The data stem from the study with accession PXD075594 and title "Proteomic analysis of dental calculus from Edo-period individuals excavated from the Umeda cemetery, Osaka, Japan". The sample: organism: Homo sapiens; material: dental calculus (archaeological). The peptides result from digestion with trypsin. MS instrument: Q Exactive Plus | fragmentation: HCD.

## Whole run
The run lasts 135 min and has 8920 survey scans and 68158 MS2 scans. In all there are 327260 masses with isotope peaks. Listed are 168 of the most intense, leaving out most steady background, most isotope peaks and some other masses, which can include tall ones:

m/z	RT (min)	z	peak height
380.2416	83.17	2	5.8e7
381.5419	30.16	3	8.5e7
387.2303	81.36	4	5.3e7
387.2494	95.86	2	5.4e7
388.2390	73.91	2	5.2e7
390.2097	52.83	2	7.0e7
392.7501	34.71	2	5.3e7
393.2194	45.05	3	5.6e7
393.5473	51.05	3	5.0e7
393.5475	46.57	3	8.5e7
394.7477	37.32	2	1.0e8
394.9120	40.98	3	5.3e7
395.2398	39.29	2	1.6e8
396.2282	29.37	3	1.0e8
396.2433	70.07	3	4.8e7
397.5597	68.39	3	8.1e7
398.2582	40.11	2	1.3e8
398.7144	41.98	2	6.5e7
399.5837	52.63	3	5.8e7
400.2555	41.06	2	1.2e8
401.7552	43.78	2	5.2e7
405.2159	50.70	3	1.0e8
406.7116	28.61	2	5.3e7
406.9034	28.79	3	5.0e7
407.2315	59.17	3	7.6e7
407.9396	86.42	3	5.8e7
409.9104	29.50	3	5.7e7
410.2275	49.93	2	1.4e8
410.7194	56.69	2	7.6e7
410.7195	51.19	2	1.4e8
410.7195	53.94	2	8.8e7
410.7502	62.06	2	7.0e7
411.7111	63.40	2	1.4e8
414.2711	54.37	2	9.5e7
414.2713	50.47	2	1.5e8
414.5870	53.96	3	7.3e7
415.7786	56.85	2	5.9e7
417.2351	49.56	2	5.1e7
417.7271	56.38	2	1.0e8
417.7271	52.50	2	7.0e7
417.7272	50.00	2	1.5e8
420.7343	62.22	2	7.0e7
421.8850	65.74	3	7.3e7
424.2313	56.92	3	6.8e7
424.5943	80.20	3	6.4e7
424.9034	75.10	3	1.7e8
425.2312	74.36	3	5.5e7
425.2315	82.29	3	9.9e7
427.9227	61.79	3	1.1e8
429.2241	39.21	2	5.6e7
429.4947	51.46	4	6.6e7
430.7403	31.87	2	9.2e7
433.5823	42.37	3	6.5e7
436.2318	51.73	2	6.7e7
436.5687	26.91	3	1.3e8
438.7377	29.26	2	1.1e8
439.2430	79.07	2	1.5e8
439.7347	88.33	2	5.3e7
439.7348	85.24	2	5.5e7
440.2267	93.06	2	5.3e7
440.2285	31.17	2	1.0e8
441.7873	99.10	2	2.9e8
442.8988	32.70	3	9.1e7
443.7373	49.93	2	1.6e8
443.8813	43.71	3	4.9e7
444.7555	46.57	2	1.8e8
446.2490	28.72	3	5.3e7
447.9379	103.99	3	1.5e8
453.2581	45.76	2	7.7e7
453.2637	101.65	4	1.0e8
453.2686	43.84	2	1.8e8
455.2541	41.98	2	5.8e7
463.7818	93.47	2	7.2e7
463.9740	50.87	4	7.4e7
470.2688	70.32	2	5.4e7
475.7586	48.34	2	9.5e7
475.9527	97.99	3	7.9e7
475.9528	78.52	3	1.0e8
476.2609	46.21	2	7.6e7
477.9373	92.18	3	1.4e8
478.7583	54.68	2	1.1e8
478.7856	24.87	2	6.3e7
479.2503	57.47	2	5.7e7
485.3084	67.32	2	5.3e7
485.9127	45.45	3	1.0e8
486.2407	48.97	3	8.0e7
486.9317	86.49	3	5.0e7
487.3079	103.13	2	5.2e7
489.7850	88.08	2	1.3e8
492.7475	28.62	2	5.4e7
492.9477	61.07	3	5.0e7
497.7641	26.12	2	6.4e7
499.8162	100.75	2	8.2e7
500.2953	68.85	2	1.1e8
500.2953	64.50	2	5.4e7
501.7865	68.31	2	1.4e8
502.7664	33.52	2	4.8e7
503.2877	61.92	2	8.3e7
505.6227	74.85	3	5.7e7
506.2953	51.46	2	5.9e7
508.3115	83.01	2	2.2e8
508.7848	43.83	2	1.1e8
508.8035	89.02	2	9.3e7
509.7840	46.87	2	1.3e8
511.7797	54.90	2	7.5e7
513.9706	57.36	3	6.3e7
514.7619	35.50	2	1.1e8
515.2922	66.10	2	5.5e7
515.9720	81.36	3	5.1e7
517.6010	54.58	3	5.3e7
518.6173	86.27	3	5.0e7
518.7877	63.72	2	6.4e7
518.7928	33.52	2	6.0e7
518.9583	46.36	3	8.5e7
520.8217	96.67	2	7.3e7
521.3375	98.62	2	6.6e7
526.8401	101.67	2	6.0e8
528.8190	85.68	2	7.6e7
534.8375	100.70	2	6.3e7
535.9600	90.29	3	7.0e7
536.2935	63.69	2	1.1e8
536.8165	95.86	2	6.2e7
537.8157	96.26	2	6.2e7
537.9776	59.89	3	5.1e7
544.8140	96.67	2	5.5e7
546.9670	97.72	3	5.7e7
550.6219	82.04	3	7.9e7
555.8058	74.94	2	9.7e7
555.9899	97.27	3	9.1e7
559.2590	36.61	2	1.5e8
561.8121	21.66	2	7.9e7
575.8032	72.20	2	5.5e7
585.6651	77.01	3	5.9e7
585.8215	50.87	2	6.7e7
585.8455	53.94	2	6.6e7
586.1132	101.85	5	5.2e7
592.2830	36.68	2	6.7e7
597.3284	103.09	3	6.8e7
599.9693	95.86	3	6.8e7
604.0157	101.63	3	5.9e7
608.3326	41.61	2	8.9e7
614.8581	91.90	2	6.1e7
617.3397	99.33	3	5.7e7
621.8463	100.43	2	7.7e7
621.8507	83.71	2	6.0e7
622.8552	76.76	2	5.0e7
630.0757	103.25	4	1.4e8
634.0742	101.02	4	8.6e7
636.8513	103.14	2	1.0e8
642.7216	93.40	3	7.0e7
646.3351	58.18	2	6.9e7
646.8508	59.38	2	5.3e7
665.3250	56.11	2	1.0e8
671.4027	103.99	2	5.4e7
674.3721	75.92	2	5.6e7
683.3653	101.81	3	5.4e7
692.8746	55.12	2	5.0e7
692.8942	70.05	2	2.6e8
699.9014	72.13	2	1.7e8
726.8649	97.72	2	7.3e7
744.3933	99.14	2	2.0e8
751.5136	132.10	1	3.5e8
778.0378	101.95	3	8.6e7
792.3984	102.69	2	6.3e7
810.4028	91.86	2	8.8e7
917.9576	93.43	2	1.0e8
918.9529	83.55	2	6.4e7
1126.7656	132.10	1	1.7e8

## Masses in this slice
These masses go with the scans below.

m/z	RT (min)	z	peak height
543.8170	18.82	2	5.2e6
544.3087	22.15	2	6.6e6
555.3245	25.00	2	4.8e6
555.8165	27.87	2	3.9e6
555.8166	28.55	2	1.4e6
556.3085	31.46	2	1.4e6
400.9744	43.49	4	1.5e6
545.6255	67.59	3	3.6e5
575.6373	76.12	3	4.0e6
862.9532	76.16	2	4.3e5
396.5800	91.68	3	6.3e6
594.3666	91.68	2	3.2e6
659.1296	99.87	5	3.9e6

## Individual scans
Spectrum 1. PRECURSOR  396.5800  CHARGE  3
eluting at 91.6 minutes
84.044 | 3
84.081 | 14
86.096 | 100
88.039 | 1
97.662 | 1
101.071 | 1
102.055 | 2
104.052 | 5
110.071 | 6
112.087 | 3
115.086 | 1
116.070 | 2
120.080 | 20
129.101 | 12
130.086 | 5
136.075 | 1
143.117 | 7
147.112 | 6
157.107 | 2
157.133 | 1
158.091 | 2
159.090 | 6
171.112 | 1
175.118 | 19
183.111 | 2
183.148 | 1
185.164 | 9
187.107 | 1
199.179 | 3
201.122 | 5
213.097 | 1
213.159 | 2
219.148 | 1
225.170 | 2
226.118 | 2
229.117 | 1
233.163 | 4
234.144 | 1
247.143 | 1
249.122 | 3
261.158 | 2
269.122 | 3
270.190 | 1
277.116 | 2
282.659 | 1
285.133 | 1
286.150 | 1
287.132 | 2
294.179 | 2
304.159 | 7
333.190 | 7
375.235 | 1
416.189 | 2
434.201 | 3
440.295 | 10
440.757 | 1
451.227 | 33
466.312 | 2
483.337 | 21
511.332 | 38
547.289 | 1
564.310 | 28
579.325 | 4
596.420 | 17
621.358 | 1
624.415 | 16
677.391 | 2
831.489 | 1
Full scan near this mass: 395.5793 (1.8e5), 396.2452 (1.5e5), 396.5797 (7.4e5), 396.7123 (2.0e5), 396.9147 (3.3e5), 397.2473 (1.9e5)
Peptide matches:
1. RIIGAILFER (very high, 99%)
Labelled peaks: [(84.044, "immonium E-H2O"), (86.096, "immonium L/I"), (102.055, "immonium E"), (112.087, "immonium R-NH3"), (120.080, "immonium F"), (143.117, "int(IG-CO)"), (157.107, "y1-H2O"), (158.091, "y1-NH3"), (171.112, "int(IG)"), (175.118, "y1"), (226.118, "y3²⁺"), (233.163, "int(LF-CO)"), (249.122, "int(FE-CO)"), (261.158, "int(LF)"), (270.190, "b2"), (277.116, "int(FE)"), (282.659, "y4²⁺"), (286.150, "y2-H2O"), (287.132, "y2-NH3"), (304.159, "y2"), (434.201, "y3-NH3"), (440.295, "b4"), (451.227, "y3"), (483.337, "a5"), (511.332, "b5"), (547.289, "y4-NH3"), (564.310, "y4"), (596.420, "a6"), (624.415, "b6"), (677.391, "y5")]

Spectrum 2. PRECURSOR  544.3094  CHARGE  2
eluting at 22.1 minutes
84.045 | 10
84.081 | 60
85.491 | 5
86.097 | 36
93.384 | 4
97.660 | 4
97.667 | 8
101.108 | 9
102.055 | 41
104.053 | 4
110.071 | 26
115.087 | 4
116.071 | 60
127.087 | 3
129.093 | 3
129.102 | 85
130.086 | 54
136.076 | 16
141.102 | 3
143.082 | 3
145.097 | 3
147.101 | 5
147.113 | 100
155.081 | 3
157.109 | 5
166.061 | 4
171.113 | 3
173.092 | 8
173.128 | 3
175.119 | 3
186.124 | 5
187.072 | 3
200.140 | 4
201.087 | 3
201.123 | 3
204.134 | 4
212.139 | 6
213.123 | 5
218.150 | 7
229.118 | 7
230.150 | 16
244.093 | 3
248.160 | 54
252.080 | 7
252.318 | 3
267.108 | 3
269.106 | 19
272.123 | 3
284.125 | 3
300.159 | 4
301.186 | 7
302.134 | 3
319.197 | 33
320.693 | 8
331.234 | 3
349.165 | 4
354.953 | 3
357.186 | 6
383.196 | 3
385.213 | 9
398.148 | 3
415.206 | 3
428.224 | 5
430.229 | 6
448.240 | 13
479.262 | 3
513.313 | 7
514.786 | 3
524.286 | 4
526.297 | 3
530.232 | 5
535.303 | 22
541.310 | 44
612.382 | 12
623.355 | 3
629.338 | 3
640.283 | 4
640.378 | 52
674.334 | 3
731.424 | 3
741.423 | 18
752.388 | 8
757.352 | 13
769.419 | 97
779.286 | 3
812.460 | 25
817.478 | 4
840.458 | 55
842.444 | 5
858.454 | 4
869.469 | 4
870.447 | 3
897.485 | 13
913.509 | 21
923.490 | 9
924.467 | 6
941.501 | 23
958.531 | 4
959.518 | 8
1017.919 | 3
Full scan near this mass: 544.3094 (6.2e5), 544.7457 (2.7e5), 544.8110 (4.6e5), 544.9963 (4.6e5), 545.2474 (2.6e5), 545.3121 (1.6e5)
Peptide matches:
1. RAQ(+0.98)AIVEATK (very high, 98%)
Labelled peaks: [(84.045, "immonium E-H2O"), (84.081, "immonium K-NH3"), (86.097, "immonium L/I"), (101.108, "immonium K"), (102.055, "immonium E"), (129.102, "y1-H2O"), (130.086, "y1-NH3"), (145.097, "int(AT-CO)"), (147.113, "y1"), (155.081, "int(AT-H2O)"), (173.092, "int(AT)"), (201.087, "int(AQ(+0.98))"), (201.123, "int(VE-CO)"), (229.118, "int(VE)"), (230.150, "y2-H2O"), (248.160, "y2"), (272.123, "int(AQ(+0.98)A)"), (284.125, "int(EAT-H2O)"), (301.186, "y3-H2O"), (302.134, "int(EAT)"), (319.197, "y3"), (320.693, "b6²⁺"), (357.186, "b3"), (385.213, "b7²⁺"), (428.224, "b4"), (430.229, "y4-H2O"), (448.240, "y4"), (513.313, "a5"), (524.286, "b5-NH3"), (535.303, "parent-H2O²⁺"), (541.310, "b5"), (612.382, "a6"), (623.355, "b6-NH3"), (640.378, "b6"), (731.424, "y7"), (741.423, "a7"), (752.388, "b7-NH3"), (769.419, "b7"), (812.460, "a8"), (840.458, "b8"), (913.509, "a9"), (923.490, "b9-H2O"), (941.501, "b9")]

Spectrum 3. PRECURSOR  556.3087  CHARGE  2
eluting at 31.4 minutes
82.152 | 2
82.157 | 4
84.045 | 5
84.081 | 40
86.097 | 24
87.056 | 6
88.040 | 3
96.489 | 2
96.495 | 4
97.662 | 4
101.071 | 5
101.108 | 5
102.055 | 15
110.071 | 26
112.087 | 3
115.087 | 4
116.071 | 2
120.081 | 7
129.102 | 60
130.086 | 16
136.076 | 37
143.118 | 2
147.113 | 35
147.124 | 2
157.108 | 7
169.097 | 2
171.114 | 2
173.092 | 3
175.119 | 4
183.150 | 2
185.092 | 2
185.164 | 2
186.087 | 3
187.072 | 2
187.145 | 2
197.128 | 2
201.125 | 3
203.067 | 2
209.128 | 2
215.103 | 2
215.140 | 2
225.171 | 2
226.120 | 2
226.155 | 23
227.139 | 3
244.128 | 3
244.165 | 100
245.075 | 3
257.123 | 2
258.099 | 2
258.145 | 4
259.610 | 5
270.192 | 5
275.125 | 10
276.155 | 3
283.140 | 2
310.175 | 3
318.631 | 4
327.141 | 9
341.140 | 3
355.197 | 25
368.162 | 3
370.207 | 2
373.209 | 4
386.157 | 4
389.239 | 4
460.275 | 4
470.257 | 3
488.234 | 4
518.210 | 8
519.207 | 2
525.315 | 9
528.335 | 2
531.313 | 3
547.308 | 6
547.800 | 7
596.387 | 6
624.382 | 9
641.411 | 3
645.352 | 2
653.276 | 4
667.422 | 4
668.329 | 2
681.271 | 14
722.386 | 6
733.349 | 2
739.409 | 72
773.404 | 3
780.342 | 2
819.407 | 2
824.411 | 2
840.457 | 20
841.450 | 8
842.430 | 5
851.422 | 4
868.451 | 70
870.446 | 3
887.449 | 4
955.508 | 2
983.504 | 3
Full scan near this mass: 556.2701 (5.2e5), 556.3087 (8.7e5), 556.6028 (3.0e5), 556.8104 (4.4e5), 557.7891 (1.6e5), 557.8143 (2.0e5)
Peptide matches:
1. RLPSAVN(+0.98)Q(+0.98)PK (very high, 99%)
Labelled peaks: [(84.081, "immonium K-NH3"), (86.097, "immonium L/I"), (101.108, "immonium K"), (112.087, "immonium R-NH3"), (129.102, "y1-H2O"), (130.086, "y1-NH3"), (143.118, "int(AV-CO)"), (147.113, "y1"), (171.114, "int(AV)"), (185.092, "int(PS)"), (215.103, "int(VN(+0.98))"), (226.155, "y2-H2O"), (227.139, "y2-NH3"), (244.165, "y2"), (245.075, "int(N(+0.98)Q(+0.98))"), (258.145, "int(SAV)"), (270.192, "b2"), (355.197, "y3-H2O"), (370.207, "b7²⁺"), (373.209, "y3"), (488.234, "y4"), (525.315, "b5"), (547.308, "parent-H2O²⁺"), (547.800, "parent-NH3²⁺"), (596.387, "a6"), (624.382, "b6"), (722.386, "b7-NH3"), (739.409, "b7"), (824.411, "y8-H2O"), (840.457, "a8"), (842.430, "y8"), (851.422, "b8-NH3"), (868.451, "b8"), (955.508, "y9")]

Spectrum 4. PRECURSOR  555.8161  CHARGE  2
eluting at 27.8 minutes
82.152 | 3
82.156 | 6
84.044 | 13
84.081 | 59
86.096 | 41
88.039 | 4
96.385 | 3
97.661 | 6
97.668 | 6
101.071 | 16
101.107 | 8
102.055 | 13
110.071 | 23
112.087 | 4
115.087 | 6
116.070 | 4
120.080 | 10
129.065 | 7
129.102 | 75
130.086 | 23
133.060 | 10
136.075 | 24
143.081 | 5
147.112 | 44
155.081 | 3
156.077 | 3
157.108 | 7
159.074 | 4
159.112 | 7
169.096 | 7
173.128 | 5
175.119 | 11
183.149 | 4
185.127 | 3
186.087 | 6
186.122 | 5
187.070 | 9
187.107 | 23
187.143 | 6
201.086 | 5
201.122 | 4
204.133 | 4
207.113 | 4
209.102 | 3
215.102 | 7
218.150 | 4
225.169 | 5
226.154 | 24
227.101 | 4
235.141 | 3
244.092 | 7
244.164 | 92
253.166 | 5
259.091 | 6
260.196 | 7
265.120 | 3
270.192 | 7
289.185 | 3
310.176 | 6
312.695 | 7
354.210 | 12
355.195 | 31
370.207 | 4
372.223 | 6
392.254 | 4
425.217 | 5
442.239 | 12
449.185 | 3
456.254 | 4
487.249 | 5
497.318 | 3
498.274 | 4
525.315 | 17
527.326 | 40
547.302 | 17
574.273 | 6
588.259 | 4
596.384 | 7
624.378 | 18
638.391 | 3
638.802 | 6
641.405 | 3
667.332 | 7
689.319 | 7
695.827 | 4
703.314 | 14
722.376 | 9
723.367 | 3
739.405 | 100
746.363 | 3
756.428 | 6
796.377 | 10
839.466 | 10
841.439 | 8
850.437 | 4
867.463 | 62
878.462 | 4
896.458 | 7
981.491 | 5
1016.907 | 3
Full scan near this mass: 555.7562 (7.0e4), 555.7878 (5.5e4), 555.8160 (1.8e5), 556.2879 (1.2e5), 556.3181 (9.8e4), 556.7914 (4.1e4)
Relative to scan 3, the neutral mass is about 0.99 Da lighter. Recurring here: scan 3's b2, b5, b6, b7, b7²⁺, y1 and y2. Shifted by that mass: scan 3's b8 to 867.463, y3 to 372.223, y4 to 487.249, y8 to 841.439.
Peptide matches:
1. RLPSAVN(+0.98)QPK (very high, 99%)
Labelled peaks: [(84.044, "immonium Q-NH3"), (84.081, "immonium K-NH3"), (86.096, "immonium L/I"), (101.071, "immonium Q"), (101.107, "immonium K"), (112.087, "immonium R-NH3"), (129.102, "y1-H2O"), (130.086, "y1-NH3"), (147.112, "y1"), (159.074, "int(SA)"), (187.107, "int(VN(+0.98)-CO)"), (215.102, "int(VN(+0.98))"), (226.154, "y2-H2O"), (244.092, "int(N(+0.98)Q)"), (244.164, "y2"), (253.166, "b2-NH3"), (270.192, "b2"), (312.695, "b6²⁺"), (354.210, "y3-H2O"), (355.195, "y3-NH3"), (370.207, "b7²⁺"), (372.223, "y3"), (487.249, "y4"), (497.318, "a5"), (525.315, "b5"), (547.302, "parent-NH3²⁺"), (596.384, "a6"), (624.378, "b6"), (722.376, "b7-NH3"), (739.405, "b7"), (839.466, "a8"), (841.439, "y8"), (850.437, "b8-NH3"), (867.463, "b8")]

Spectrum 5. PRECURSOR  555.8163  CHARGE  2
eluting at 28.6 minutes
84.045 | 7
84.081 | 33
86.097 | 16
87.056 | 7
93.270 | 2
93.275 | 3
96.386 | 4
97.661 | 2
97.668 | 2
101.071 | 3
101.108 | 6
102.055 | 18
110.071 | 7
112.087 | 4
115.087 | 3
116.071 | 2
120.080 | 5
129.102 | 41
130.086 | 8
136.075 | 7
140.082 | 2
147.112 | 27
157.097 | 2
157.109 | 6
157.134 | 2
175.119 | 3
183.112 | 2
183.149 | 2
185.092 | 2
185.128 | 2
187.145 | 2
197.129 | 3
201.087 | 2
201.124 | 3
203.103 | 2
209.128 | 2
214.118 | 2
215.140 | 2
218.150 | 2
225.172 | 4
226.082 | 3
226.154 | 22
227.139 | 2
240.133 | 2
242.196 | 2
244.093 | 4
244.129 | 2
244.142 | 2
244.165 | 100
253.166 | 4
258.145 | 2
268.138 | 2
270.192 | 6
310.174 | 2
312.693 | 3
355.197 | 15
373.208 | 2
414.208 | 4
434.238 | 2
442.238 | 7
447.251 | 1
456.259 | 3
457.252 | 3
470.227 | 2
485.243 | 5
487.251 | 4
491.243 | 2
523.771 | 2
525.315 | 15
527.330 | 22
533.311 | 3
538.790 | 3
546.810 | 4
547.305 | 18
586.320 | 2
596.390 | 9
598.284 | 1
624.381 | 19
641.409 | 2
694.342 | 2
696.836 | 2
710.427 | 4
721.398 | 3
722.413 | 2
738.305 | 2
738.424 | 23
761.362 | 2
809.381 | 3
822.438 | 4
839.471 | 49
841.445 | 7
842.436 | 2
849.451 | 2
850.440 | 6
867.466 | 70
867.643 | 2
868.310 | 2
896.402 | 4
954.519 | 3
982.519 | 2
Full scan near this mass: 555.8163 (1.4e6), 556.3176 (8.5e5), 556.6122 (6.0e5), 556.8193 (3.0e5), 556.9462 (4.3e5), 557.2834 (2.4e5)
Same precursor as scan 4. A modification may sit on another residue here, which would move the fragments between the two sites. Recurring here: scan 4's b5, b6, b6²⁺, b8, y1, y2, y4 and y8.
Peptide matches:
1. RLPSAVNQ(+0.98)PK (very high, 99%)
Labelled peaks: [(84.081, "immonium K-NH3"), (86.097, "immonium L/I"), (87.056, "immonium N"), (101.108, "immonium K"), (112.087, "immonium R-NH3"), (129.102, "y1-H2O"), (130.086, "y1-NH3"), (147.112, "y1"), (157.097, "int(PS-CO)"), (185.092, "int(PS)"), (214.118, "int(VN)"), (226.154, "y2-H2O"), (227.139, "y2-NH3"), (240.133, "int(SAV-H2O)"), (242.196, "a2"), (244.093, "int(NQ(+0.98))"), (244.165, "y2"), (253.166, "b2-NH3"), (258.145, "int(SAV)"), (270.192, "b2"), (312.693, "b6²⁺"), (355.197, "y3-H2O"), (373.208, "y3"), (434.238, "b8²⁺"), (470.227, "y4-NH3"), (487.251, "y4"), (525.315, "b5"), (546.810, "parent-H2O²⁺"), (547.305, "parent-NH3²⁺"), (586.320, "y5"), (596.390, "a6"), (598.284, "int(PSAVNQ(+0.98))"), (624.381, "b6"), (710.427, "a7"), (721.398, "b7-NH3"), (738.424, "b7"), (839.471, "a8"), (841.445, "y8"), (849.451, "b8-H2O"), (850.440, "b8-NH3"), (867.466, "b8"), (954.519, "y9")]

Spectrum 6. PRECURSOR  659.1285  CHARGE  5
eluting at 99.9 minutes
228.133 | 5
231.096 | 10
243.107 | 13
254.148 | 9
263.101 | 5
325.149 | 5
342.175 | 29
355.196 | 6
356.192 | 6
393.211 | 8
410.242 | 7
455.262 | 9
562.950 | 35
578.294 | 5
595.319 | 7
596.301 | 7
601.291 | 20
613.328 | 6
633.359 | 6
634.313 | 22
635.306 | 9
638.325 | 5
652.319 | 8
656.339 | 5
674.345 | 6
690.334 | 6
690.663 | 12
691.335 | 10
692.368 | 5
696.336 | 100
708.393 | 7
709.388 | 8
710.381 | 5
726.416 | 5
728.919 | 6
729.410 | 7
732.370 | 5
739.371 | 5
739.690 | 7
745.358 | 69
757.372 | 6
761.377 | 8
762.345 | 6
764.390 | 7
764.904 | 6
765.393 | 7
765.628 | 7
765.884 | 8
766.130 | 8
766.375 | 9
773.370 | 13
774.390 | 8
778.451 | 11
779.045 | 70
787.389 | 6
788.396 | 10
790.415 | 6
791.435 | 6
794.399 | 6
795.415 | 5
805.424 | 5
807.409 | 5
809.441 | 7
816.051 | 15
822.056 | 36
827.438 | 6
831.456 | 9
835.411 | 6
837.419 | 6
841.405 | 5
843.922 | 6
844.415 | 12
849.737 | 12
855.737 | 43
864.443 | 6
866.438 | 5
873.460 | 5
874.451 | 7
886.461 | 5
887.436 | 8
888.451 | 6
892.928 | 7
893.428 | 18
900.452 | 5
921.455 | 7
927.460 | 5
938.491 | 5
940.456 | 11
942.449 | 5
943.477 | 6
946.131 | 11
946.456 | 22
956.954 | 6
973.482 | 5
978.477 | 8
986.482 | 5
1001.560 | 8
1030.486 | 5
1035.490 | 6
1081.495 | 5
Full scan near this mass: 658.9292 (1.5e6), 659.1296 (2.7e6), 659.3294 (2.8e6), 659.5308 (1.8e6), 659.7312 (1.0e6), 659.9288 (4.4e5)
Peptide matches:
1. VNQIGTLTETFDAVDLAHRAGYRTMMSHR with an M+1 precursor (very high, 99%)
Labelled peaks: [(231.096, "int(TE)"), (243.107, "int(NQ)"), (263.101, "int(FD)"), (325.149, "b3-NH3"), (342.175, "b3"), (356.192, "int(NQI)"), (455.262, "b4"), (562.950, "y14³⁺"), (595.319, "b6-H2O"), (596.301, "b6-NH3"), (601.291, "y15³⁺"), (613.328, "b6"), (634.313, "y16³⁺"), (696.336, "y18³⁺"), (708.393, "b7-H2O"), (709.388, "b7-NH3"), (726.416, "b7"), (745.358, "y19³⁺"), (762.345, "y6"), (779.045, "y20³⁺"), (787.389, "y13²⁺"), (809.441, "b8-H2O"), (822.056, "y21³⁺"), (835.411, "y14-NH3²⁺"), (843.922, "y14²⁺"), (855.737, "y22³⁺"), (892.928, "y15-NH3²⁺"), (893.428, "y23³⁺"), (938.491, "b9-H2O"), (942.449, "y16-NH3²⁺"), (946.131, "y25³⁺"), (986.482, "y17²⁺"), (1035.490, "y18-NH3²⁺"), (1081.495, "y8")]

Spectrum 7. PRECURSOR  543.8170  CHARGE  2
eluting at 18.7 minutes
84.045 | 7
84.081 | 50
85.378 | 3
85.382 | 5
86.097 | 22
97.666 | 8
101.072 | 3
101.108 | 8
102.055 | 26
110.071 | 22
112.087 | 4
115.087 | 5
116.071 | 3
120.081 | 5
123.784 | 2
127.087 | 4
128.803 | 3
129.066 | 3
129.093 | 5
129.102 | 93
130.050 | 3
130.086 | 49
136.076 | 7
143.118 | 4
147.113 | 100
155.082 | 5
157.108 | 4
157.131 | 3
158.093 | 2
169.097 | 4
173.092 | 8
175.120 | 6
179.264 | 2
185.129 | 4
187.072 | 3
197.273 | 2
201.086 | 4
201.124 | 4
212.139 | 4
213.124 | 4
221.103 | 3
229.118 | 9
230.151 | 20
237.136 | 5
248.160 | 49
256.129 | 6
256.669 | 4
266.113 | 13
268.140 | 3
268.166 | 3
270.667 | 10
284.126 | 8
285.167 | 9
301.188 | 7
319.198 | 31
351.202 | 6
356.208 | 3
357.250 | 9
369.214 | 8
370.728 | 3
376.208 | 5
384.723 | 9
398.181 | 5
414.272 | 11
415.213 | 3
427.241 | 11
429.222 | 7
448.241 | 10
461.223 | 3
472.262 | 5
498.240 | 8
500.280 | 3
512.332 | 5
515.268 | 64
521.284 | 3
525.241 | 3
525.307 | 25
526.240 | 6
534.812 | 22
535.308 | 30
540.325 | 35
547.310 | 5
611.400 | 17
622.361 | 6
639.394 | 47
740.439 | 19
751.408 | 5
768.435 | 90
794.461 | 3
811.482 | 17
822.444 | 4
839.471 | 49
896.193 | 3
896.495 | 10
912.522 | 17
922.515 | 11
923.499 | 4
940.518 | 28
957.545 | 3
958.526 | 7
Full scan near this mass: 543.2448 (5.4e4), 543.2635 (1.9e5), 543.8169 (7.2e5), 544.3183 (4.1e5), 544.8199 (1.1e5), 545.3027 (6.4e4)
Relative to scan 2, the neutral mass is about 0.98 Da lighter. Recurring here: that scan's y1, y2, y3 and y4. Shifted by that mass: that scan's b3 to 356.208, b4 to 427.241, b5 to 540.325, b6 to 639.394, b7 to 768.435.
Peptide matches:
1. RAQAIVEATK (high, 95%)
Labelled peaks: [(84.045, "immonium E-H2O"), (84.081, "immonium K-NH3"), (86.097, "immonium L/I"), (101.072, "immonium Q"), (101.108, "immonium K"), (102.055, "immonium E"), (112.087, "immonium R-NH3"), (129.102, "y1-H2O"), (130.086, "y1-NH3"), (147.113, "y1"), (155.082, "int(AT-H2O)"), (173.092, "int(AT)"), (185.129, "int(AI)"), (201.086, "int(EA)"), (201.124, "int(VE-CO)"), (229.118, "int(VE)"), (230.151, "y2-H2O"), (248.160, "y2"), (270.667, "b5²⁺"), (301.188, "y3-H2O"), (319.198, "y3"), (356.208, "b3"), (376.208, "b7-NH3²⁺"), (384.723, "b7²⁺"), (427.241, "b4"), (448.241, "y4"), (512.332, "a5"), (534.812, "parent-H2O²⁺"), (535.308, "parent-NH3²⁺"), (540.325, "b5"), (547.310, "y5"), (611.400, "a6"), (622.361, "b6-NH3"), (639.394, "b6"), (740.439, "a7"), (751.408, "b7-NH3"), (768.435, "b7"), (811.482, "a8"), (822.444, "b8-NH3"), (839.471, "b8"), (912.522, "y9-H2O"), (922.515, "b9-H2O"), (923.499, "b9-NH3"), (940.518, "b9")]

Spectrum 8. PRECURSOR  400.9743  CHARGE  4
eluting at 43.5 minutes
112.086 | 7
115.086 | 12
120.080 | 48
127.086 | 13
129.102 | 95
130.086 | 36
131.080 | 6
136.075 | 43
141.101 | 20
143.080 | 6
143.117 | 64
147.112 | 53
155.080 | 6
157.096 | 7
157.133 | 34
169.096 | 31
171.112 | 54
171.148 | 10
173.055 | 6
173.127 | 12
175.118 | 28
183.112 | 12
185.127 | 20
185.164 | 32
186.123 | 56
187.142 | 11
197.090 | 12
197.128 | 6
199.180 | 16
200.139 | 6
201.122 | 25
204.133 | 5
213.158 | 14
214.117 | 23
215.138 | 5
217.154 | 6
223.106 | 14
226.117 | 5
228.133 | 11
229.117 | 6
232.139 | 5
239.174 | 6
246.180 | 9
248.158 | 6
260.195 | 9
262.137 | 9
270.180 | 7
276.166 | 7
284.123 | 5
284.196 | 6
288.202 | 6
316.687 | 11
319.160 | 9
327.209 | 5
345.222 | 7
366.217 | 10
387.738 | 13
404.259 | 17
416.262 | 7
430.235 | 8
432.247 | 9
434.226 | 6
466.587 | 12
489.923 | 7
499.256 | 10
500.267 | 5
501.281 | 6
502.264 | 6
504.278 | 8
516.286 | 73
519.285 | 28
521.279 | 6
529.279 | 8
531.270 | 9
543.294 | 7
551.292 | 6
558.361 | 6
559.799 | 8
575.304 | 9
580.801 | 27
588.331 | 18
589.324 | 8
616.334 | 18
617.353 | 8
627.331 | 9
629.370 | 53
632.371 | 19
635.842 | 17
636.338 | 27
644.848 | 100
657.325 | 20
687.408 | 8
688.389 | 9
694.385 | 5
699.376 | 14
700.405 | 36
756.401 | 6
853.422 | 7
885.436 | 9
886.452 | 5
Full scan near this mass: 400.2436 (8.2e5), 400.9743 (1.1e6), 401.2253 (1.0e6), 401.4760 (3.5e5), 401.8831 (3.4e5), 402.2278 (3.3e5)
Peptide matches: none found

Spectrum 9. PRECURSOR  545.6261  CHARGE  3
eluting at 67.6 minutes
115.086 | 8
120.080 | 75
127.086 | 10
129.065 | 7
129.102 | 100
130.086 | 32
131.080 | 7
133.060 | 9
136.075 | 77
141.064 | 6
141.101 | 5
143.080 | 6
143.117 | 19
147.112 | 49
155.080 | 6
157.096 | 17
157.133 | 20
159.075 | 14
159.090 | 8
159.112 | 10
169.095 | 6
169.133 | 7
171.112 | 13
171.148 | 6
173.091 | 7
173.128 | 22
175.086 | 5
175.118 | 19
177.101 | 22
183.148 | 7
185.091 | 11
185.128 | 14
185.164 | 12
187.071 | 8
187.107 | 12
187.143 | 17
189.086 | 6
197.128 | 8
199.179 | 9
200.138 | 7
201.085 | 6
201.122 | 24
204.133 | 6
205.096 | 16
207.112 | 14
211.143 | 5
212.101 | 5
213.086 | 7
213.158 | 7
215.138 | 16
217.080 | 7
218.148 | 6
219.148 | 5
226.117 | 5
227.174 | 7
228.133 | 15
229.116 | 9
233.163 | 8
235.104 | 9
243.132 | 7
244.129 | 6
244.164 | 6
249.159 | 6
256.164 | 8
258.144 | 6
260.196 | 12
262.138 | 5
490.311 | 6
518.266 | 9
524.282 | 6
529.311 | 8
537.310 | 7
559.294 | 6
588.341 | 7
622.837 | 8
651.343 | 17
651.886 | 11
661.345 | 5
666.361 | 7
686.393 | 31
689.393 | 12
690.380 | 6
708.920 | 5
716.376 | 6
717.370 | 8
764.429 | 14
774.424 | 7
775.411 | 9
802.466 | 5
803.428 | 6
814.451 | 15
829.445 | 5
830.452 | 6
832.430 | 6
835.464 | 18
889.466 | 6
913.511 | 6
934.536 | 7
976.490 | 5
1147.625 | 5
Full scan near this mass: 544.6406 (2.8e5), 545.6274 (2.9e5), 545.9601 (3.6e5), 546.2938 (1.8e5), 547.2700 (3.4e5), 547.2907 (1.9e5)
Peptide matches:
1. GFVSPSFVQPGTQRK (high, 95%)
Labelled peaks: [(120.080, "immonium F"), (129.102, "y1-H2O"), (130.086, "y1-NH3"), (147.112, "y1"), (177.101, "a2"), (205.096, "b2"), (622.837, "y11²⁺"), (666.361, "y12²⁺"), (686.393, "y6"), (814.451, "y7"), (913.511, "y8"), (1147.625, "y10")]

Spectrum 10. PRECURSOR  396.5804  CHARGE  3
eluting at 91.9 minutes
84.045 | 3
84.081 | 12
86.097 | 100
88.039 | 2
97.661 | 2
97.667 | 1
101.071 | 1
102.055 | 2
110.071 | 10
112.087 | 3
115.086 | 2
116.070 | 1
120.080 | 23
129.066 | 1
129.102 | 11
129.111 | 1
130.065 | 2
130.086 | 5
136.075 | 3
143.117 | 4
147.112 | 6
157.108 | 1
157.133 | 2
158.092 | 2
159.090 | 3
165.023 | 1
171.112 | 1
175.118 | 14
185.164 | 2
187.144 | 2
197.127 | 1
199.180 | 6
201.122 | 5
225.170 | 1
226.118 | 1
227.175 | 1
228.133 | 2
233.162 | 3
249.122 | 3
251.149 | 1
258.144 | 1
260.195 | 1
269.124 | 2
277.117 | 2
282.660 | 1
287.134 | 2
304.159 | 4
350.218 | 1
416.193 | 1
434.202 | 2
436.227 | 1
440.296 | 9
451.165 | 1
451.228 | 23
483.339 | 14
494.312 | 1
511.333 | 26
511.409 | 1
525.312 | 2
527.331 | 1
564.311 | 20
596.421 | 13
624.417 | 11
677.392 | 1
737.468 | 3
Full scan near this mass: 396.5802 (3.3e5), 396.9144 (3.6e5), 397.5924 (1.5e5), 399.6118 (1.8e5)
The same precursor as scan 1 and at about the same time. Recurring here: scan 1's b6, y1, y2, y3, y3²⁺, y4, y4²⁺ and y5.
Peptide matches:
1. RIIGAILFER (very high, 99%)
Labelled peaks: [(84.045, "immonium E-H2O"), (86.097, "immonium L/I"), (101.071, "int(GA-CO)"), (102.055, "immonium E"), (112.087, "immonium R-NH3"), (120.080, "immonium F"), (129.066, "int(GA)"), (129.111, "a1"), (143.117, "int(IG-CO)"), (157.108, "y1-H2O"), (158.092, "y1-NH3"), (171.112, "int(IG)"), (175.118, "y1"), (199.180, "int(II-CO)"), (226.118, "y3²⁺"), (227.175, "int(II)"), (249.122, "int(FE-CO)"), (277.117, "int(FE)"), (282.660, "y4²⁺"), (287.134, "y2-NH3"), (304.159, "y2"), (434.202, "y3-NH3"), (440.296, "b4"), (451.228, "y3"), (483.339, "a5"), (494.312, "b5-NH3"), (511.333, "b5"), (564.311, "y4"), (596.421, "a6"), (624.417, "b6"), (677.392, "y5")]

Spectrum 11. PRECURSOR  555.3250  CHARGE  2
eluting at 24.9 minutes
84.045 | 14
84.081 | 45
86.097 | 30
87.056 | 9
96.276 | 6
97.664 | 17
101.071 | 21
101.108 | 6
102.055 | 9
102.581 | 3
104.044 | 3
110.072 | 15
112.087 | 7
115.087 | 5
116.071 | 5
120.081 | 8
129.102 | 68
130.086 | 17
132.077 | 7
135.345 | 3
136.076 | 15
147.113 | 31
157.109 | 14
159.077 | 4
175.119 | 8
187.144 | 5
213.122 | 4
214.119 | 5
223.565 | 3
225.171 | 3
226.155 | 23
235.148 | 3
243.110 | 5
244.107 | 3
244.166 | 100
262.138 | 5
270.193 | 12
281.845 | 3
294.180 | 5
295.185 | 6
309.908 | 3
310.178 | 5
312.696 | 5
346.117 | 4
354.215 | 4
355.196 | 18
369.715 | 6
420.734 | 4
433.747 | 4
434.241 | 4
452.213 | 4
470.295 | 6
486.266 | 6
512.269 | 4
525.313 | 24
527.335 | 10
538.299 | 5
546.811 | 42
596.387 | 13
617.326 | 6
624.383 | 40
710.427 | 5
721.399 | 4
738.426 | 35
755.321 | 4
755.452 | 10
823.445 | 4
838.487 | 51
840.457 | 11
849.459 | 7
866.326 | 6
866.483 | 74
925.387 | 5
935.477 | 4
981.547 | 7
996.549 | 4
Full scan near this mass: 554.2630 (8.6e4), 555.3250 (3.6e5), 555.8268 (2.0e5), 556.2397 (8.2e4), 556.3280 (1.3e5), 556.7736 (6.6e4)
Compared with scan 4, this peptide measures about 0.98 Da lighter. Shared peaks include scan 4's b2, b5, b6, b6²⁺, y1 and y2. Shifted by that mass, divided by the ion's charge: scan 4's b7 to 738.426, b7²⁺ to 369.715, b8 to 866.483, y4 to 486.266, y8 to 840.457.
Peptide matches:
1. RLPSAVNQPK (moderate, 80%)
2. other (very low, 20%)
Labelled peaks: [(84.045, "immonium Q-NH3"), (84.081, "immonium K-NH3"), (86.097, "immonium L/I"), (87.056, "immonium N"), (101.071, "immonium Q"), (101.108, "immonium K"), (112.087, "immonium R-NH3"), (129.102, "y1-H2O"), (130.086, "y1-NH3"), (147.113, "y1"), (159.077, "int(SA)"), (214.119, "int(VN)"), (226.155, "y2-H2O"), (243.110, "int(NQ)"), (244.166, "y2"), (270.193, "b2"), (312.696, "b6²⁺"), (354.215, "y3-H2O"), (355.196, "y3-NH3"), (369.715, "b7²⁺"), (420.734, "y8²⁺"), (433.747, "b8²⁺"), (486.266, "y4"), (525.313, "b5"), (546.811, "parent-NH3²⁺"), (596.387, "a6"), (624.383, "b6"), (710.427, "a7"), (721.399, "b7-NH3"), (738.426, "b7"), (838.487, "a8"), (840.457, "y8"), (849.459, "b8-NH3"), (866.483, "b8")]

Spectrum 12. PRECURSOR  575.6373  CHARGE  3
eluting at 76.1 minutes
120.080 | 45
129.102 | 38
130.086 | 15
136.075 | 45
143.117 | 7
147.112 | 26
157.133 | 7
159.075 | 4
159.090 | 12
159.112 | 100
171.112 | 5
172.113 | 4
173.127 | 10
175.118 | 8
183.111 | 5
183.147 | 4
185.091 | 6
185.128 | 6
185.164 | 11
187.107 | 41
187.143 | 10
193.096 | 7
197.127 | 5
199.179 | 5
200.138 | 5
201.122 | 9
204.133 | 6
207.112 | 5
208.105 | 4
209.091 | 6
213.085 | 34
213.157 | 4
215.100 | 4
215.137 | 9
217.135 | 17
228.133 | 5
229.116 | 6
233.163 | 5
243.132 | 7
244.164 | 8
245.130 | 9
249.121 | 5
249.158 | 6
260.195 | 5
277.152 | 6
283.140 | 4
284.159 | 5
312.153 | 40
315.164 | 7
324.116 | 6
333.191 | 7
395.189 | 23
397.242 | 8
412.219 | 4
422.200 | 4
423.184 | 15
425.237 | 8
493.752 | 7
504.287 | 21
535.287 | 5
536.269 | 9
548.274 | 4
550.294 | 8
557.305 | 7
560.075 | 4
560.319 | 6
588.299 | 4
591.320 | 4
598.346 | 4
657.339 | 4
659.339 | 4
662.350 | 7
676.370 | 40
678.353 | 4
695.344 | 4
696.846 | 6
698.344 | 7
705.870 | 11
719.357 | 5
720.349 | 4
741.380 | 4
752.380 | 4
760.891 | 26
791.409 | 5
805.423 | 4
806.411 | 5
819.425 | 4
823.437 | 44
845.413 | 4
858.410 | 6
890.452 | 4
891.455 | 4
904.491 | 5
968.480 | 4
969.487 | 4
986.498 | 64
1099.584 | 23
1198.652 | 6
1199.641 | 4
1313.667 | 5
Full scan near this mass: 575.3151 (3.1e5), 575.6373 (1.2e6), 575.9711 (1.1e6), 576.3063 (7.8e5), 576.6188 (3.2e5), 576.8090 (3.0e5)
Peptide matches:
1. SVQPDVIYFTAGSRGK (very high, 99%)
Labelled peaks: [(120.080, "immonium F"), (129.102, "y1-H2O"), (130.086, "y1-NH3"), (136.075, "immonium Y"), (147.112, "y1"), (159.112, "a2"), (185.091, "int(PD-CO)"), (185.164, "int(VI-CO)"), (187.107, "b2"), (200.138, "int(VQ-CO)"), (204.133, "y2"), (213.085, "int(PD)"), (213.157, "int(VI)"), (215.100, "int(DV)"), (228.133, "int(VQ)"), (249.121, "int(FT)"), (249.158, "int(IY-CO)"), (277.152, "int(IY)"), (312.153, "int(PDV)"), (315.164, "b3"), (395.189, "b4-NH3"), (412.219, "b4"), (425.237, "int(PDVI)"), (493.752, "y9²⁺"), (504.287, "y5"), (550.294, "y10²⁺"), (588.299, "int(PDVIY)"), (591.320, "y11-NH3²⁺"), (657.339, "y12²⁺"), (659.339, "y7-NH3"), (676.370, "y7"), (705.870, "y13²⁺"), (752.380, "b14-H2O²⁺"), (760.891, "y14-H2O²⁺"), (805.423, "y8-H2O"), (806.411, "y8-NH3"), (819.425, "y15²⁺"), (823.437, "y8"), (968.480, "y9-H2O"), (969.487, "y9-H2O 13C"), (986.498, "y9"), (1099.584, "y10"), (1198.652, "y11"), (1313.667, "y12")]

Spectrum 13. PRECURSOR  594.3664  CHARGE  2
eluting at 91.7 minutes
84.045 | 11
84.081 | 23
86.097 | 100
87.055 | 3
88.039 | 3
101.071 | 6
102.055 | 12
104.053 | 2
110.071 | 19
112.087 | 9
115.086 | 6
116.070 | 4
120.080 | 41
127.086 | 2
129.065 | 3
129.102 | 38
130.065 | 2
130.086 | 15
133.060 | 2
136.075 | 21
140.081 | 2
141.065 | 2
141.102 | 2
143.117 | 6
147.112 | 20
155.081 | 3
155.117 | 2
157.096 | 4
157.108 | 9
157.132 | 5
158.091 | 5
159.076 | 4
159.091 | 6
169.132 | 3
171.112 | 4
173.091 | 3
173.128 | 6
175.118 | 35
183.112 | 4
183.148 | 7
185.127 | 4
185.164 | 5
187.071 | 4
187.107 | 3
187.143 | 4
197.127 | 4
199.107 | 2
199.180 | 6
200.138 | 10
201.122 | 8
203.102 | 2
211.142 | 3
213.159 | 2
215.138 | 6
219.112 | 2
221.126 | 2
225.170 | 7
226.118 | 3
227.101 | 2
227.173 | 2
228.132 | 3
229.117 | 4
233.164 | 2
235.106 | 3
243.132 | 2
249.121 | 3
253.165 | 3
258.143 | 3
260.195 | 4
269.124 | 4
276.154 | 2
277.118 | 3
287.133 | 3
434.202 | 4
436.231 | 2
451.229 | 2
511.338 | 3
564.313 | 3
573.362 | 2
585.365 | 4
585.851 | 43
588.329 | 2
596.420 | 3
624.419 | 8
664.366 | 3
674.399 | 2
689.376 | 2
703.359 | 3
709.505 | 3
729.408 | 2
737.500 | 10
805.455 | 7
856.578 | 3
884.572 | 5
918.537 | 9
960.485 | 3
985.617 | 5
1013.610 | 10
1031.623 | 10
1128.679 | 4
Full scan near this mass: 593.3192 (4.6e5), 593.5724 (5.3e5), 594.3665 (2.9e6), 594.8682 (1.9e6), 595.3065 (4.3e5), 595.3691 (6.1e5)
The same neutral mass as scan 1, in a different charge state and at about the same time. Shared peaks include that scan's b5, b6, y1, y3 and y4.
Peptide matches:
1. RIIGAILFER (very high, 99%)
Labelled peaks: [(84.045, "immonium E-H2O"), (86.097, "immonium L/I"), (101.071, "int(GA-CO)"), (102.055, "immonium E"), (112.087, "immonium R-NH3"), (120.080, "immonium F"), (129.065, "int(GA)"), (143.117, "int(IG-CO)"), (157.108, "y1-H2O"), (157.132, "int(AI-CO)"), (158.091, "y1-NH3"), (171.112, "int(IG)"), (175.118, "y1"), (185.127, "int(AI)"), (199.180, "int(II-CO)"), (227.173, "int(II)"), (249.121, "int(FE-CO)"), (253.165, "b2-NH3"), (277.118, "int(FE)"), (287.133, "y2-NH3"), (434.202, "y3-NH3"), (451.229, "y3"), (511.338, "b5"), (564.313, "y4"), (585.365, "parent-H2O²⁺"), (585.851, "parent-NH3²⁺"), (596.420, "a6"), (624.419, "b6"), (709.505, "a7"), (737.500, "b7"), (805.455, "y7"), (856.578, "a8"), (884.572, "b8"), (918.537, "y8"), (985.617, "a9"), (1013.610, "b9"), (1031.623, "y9")]

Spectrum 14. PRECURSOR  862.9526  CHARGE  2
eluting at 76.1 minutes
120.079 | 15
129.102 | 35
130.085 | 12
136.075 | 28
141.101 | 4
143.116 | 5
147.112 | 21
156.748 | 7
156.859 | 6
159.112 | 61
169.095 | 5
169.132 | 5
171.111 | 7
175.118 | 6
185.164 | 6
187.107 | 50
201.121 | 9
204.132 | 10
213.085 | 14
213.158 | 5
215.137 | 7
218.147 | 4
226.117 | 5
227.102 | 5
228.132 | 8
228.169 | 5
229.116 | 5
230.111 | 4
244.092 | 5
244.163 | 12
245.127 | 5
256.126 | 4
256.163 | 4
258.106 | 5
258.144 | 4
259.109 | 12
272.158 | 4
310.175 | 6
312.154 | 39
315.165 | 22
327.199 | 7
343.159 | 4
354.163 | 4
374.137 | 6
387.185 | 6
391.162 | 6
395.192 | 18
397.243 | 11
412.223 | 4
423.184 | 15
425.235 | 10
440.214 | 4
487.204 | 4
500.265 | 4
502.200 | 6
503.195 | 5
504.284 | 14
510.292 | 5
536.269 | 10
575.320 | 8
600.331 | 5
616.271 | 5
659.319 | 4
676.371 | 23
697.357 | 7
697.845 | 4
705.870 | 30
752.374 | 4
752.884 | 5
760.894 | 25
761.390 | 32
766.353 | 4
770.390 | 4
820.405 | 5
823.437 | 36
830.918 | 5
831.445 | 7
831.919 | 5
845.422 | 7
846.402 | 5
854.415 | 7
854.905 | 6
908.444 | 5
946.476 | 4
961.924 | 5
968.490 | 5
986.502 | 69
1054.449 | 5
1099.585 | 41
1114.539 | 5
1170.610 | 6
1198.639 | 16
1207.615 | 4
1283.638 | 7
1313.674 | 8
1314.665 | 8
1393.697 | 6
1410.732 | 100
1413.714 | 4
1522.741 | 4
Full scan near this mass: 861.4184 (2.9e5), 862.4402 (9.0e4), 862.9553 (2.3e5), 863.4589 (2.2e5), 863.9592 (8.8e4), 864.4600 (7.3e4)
Same neutral mass as scan 12, in a different charge state and at about the same time. The peaks in common include that scan's y2, y5, y7, y8, y9, y10, y12 and y13²⁺.
Peptide matches:
1. SVQPDVIYFTAGSRGK (very high, 99%)
Labelled peaks: [(120.079, "immonium F"), (129.102, "y1-H2O"), (130.085, "y1-NH3"), (136.075, "immonium Y"), (147.112, "y1"), (159.112, "a2"), (169.095, "b2-H2O"), (185.164, "int(VI-CO)"), (187.107, "b2"), (204.132, "y2"), (213.085, "int(PD)"), (213.158, "int(VI)"), (226.117, "int(QP)"), (228.132, "int(VQ)"), (230.111, "int(TAG)"), (312.154, "int(PDV)"), (315.165, "b3"), (395.192, "b4-NH3"), (425.235, "int(PDVI)"), (440.214, "int(VQPD)"), (504.284, "y5"), (575.320, "y6"), (676.371, "y7"), (697.357, "y13-NH3²⁺"), (705.870, "y13²⁺"), (752.374, "b14-H2O²⁺"), (760.894, "y14-H2O²⁺"), (761.390, "b14²⁺"), (823.437, "y8"), (968.490, "y9-H2O"), (986.502, "y9"), (1099.585, "y10"), (1313.674, "y12"), (1393.697, "y13-NH3"), (1410.732, "y13")]

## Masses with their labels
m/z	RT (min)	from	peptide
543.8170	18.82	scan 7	RAQAIVEATK
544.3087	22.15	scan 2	RAQ(+0.98)AIVEATK
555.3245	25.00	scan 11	RLPSAVNQPK (uncertain)
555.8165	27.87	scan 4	RLPSAVN(+0.98)QPK
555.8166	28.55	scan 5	RLPSAVNQ(+0.98)PK
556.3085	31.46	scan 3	RLPSAVN(+0.98)Q(+0.98)PK
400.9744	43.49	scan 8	unknown
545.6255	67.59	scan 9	GFVSPSFVQPGTQRK
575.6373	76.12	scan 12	SVQPDVIYFTAGSRGK
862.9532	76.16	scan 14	SVQPDVIYFTAGSRGK
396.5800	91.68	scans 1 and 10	RIIGAILFER
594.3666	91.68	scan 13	RIIGAILFER
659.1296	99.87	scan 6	VNQIGTLTETFDAVDLAHRAGYRTMMSHR with an M+1 precursor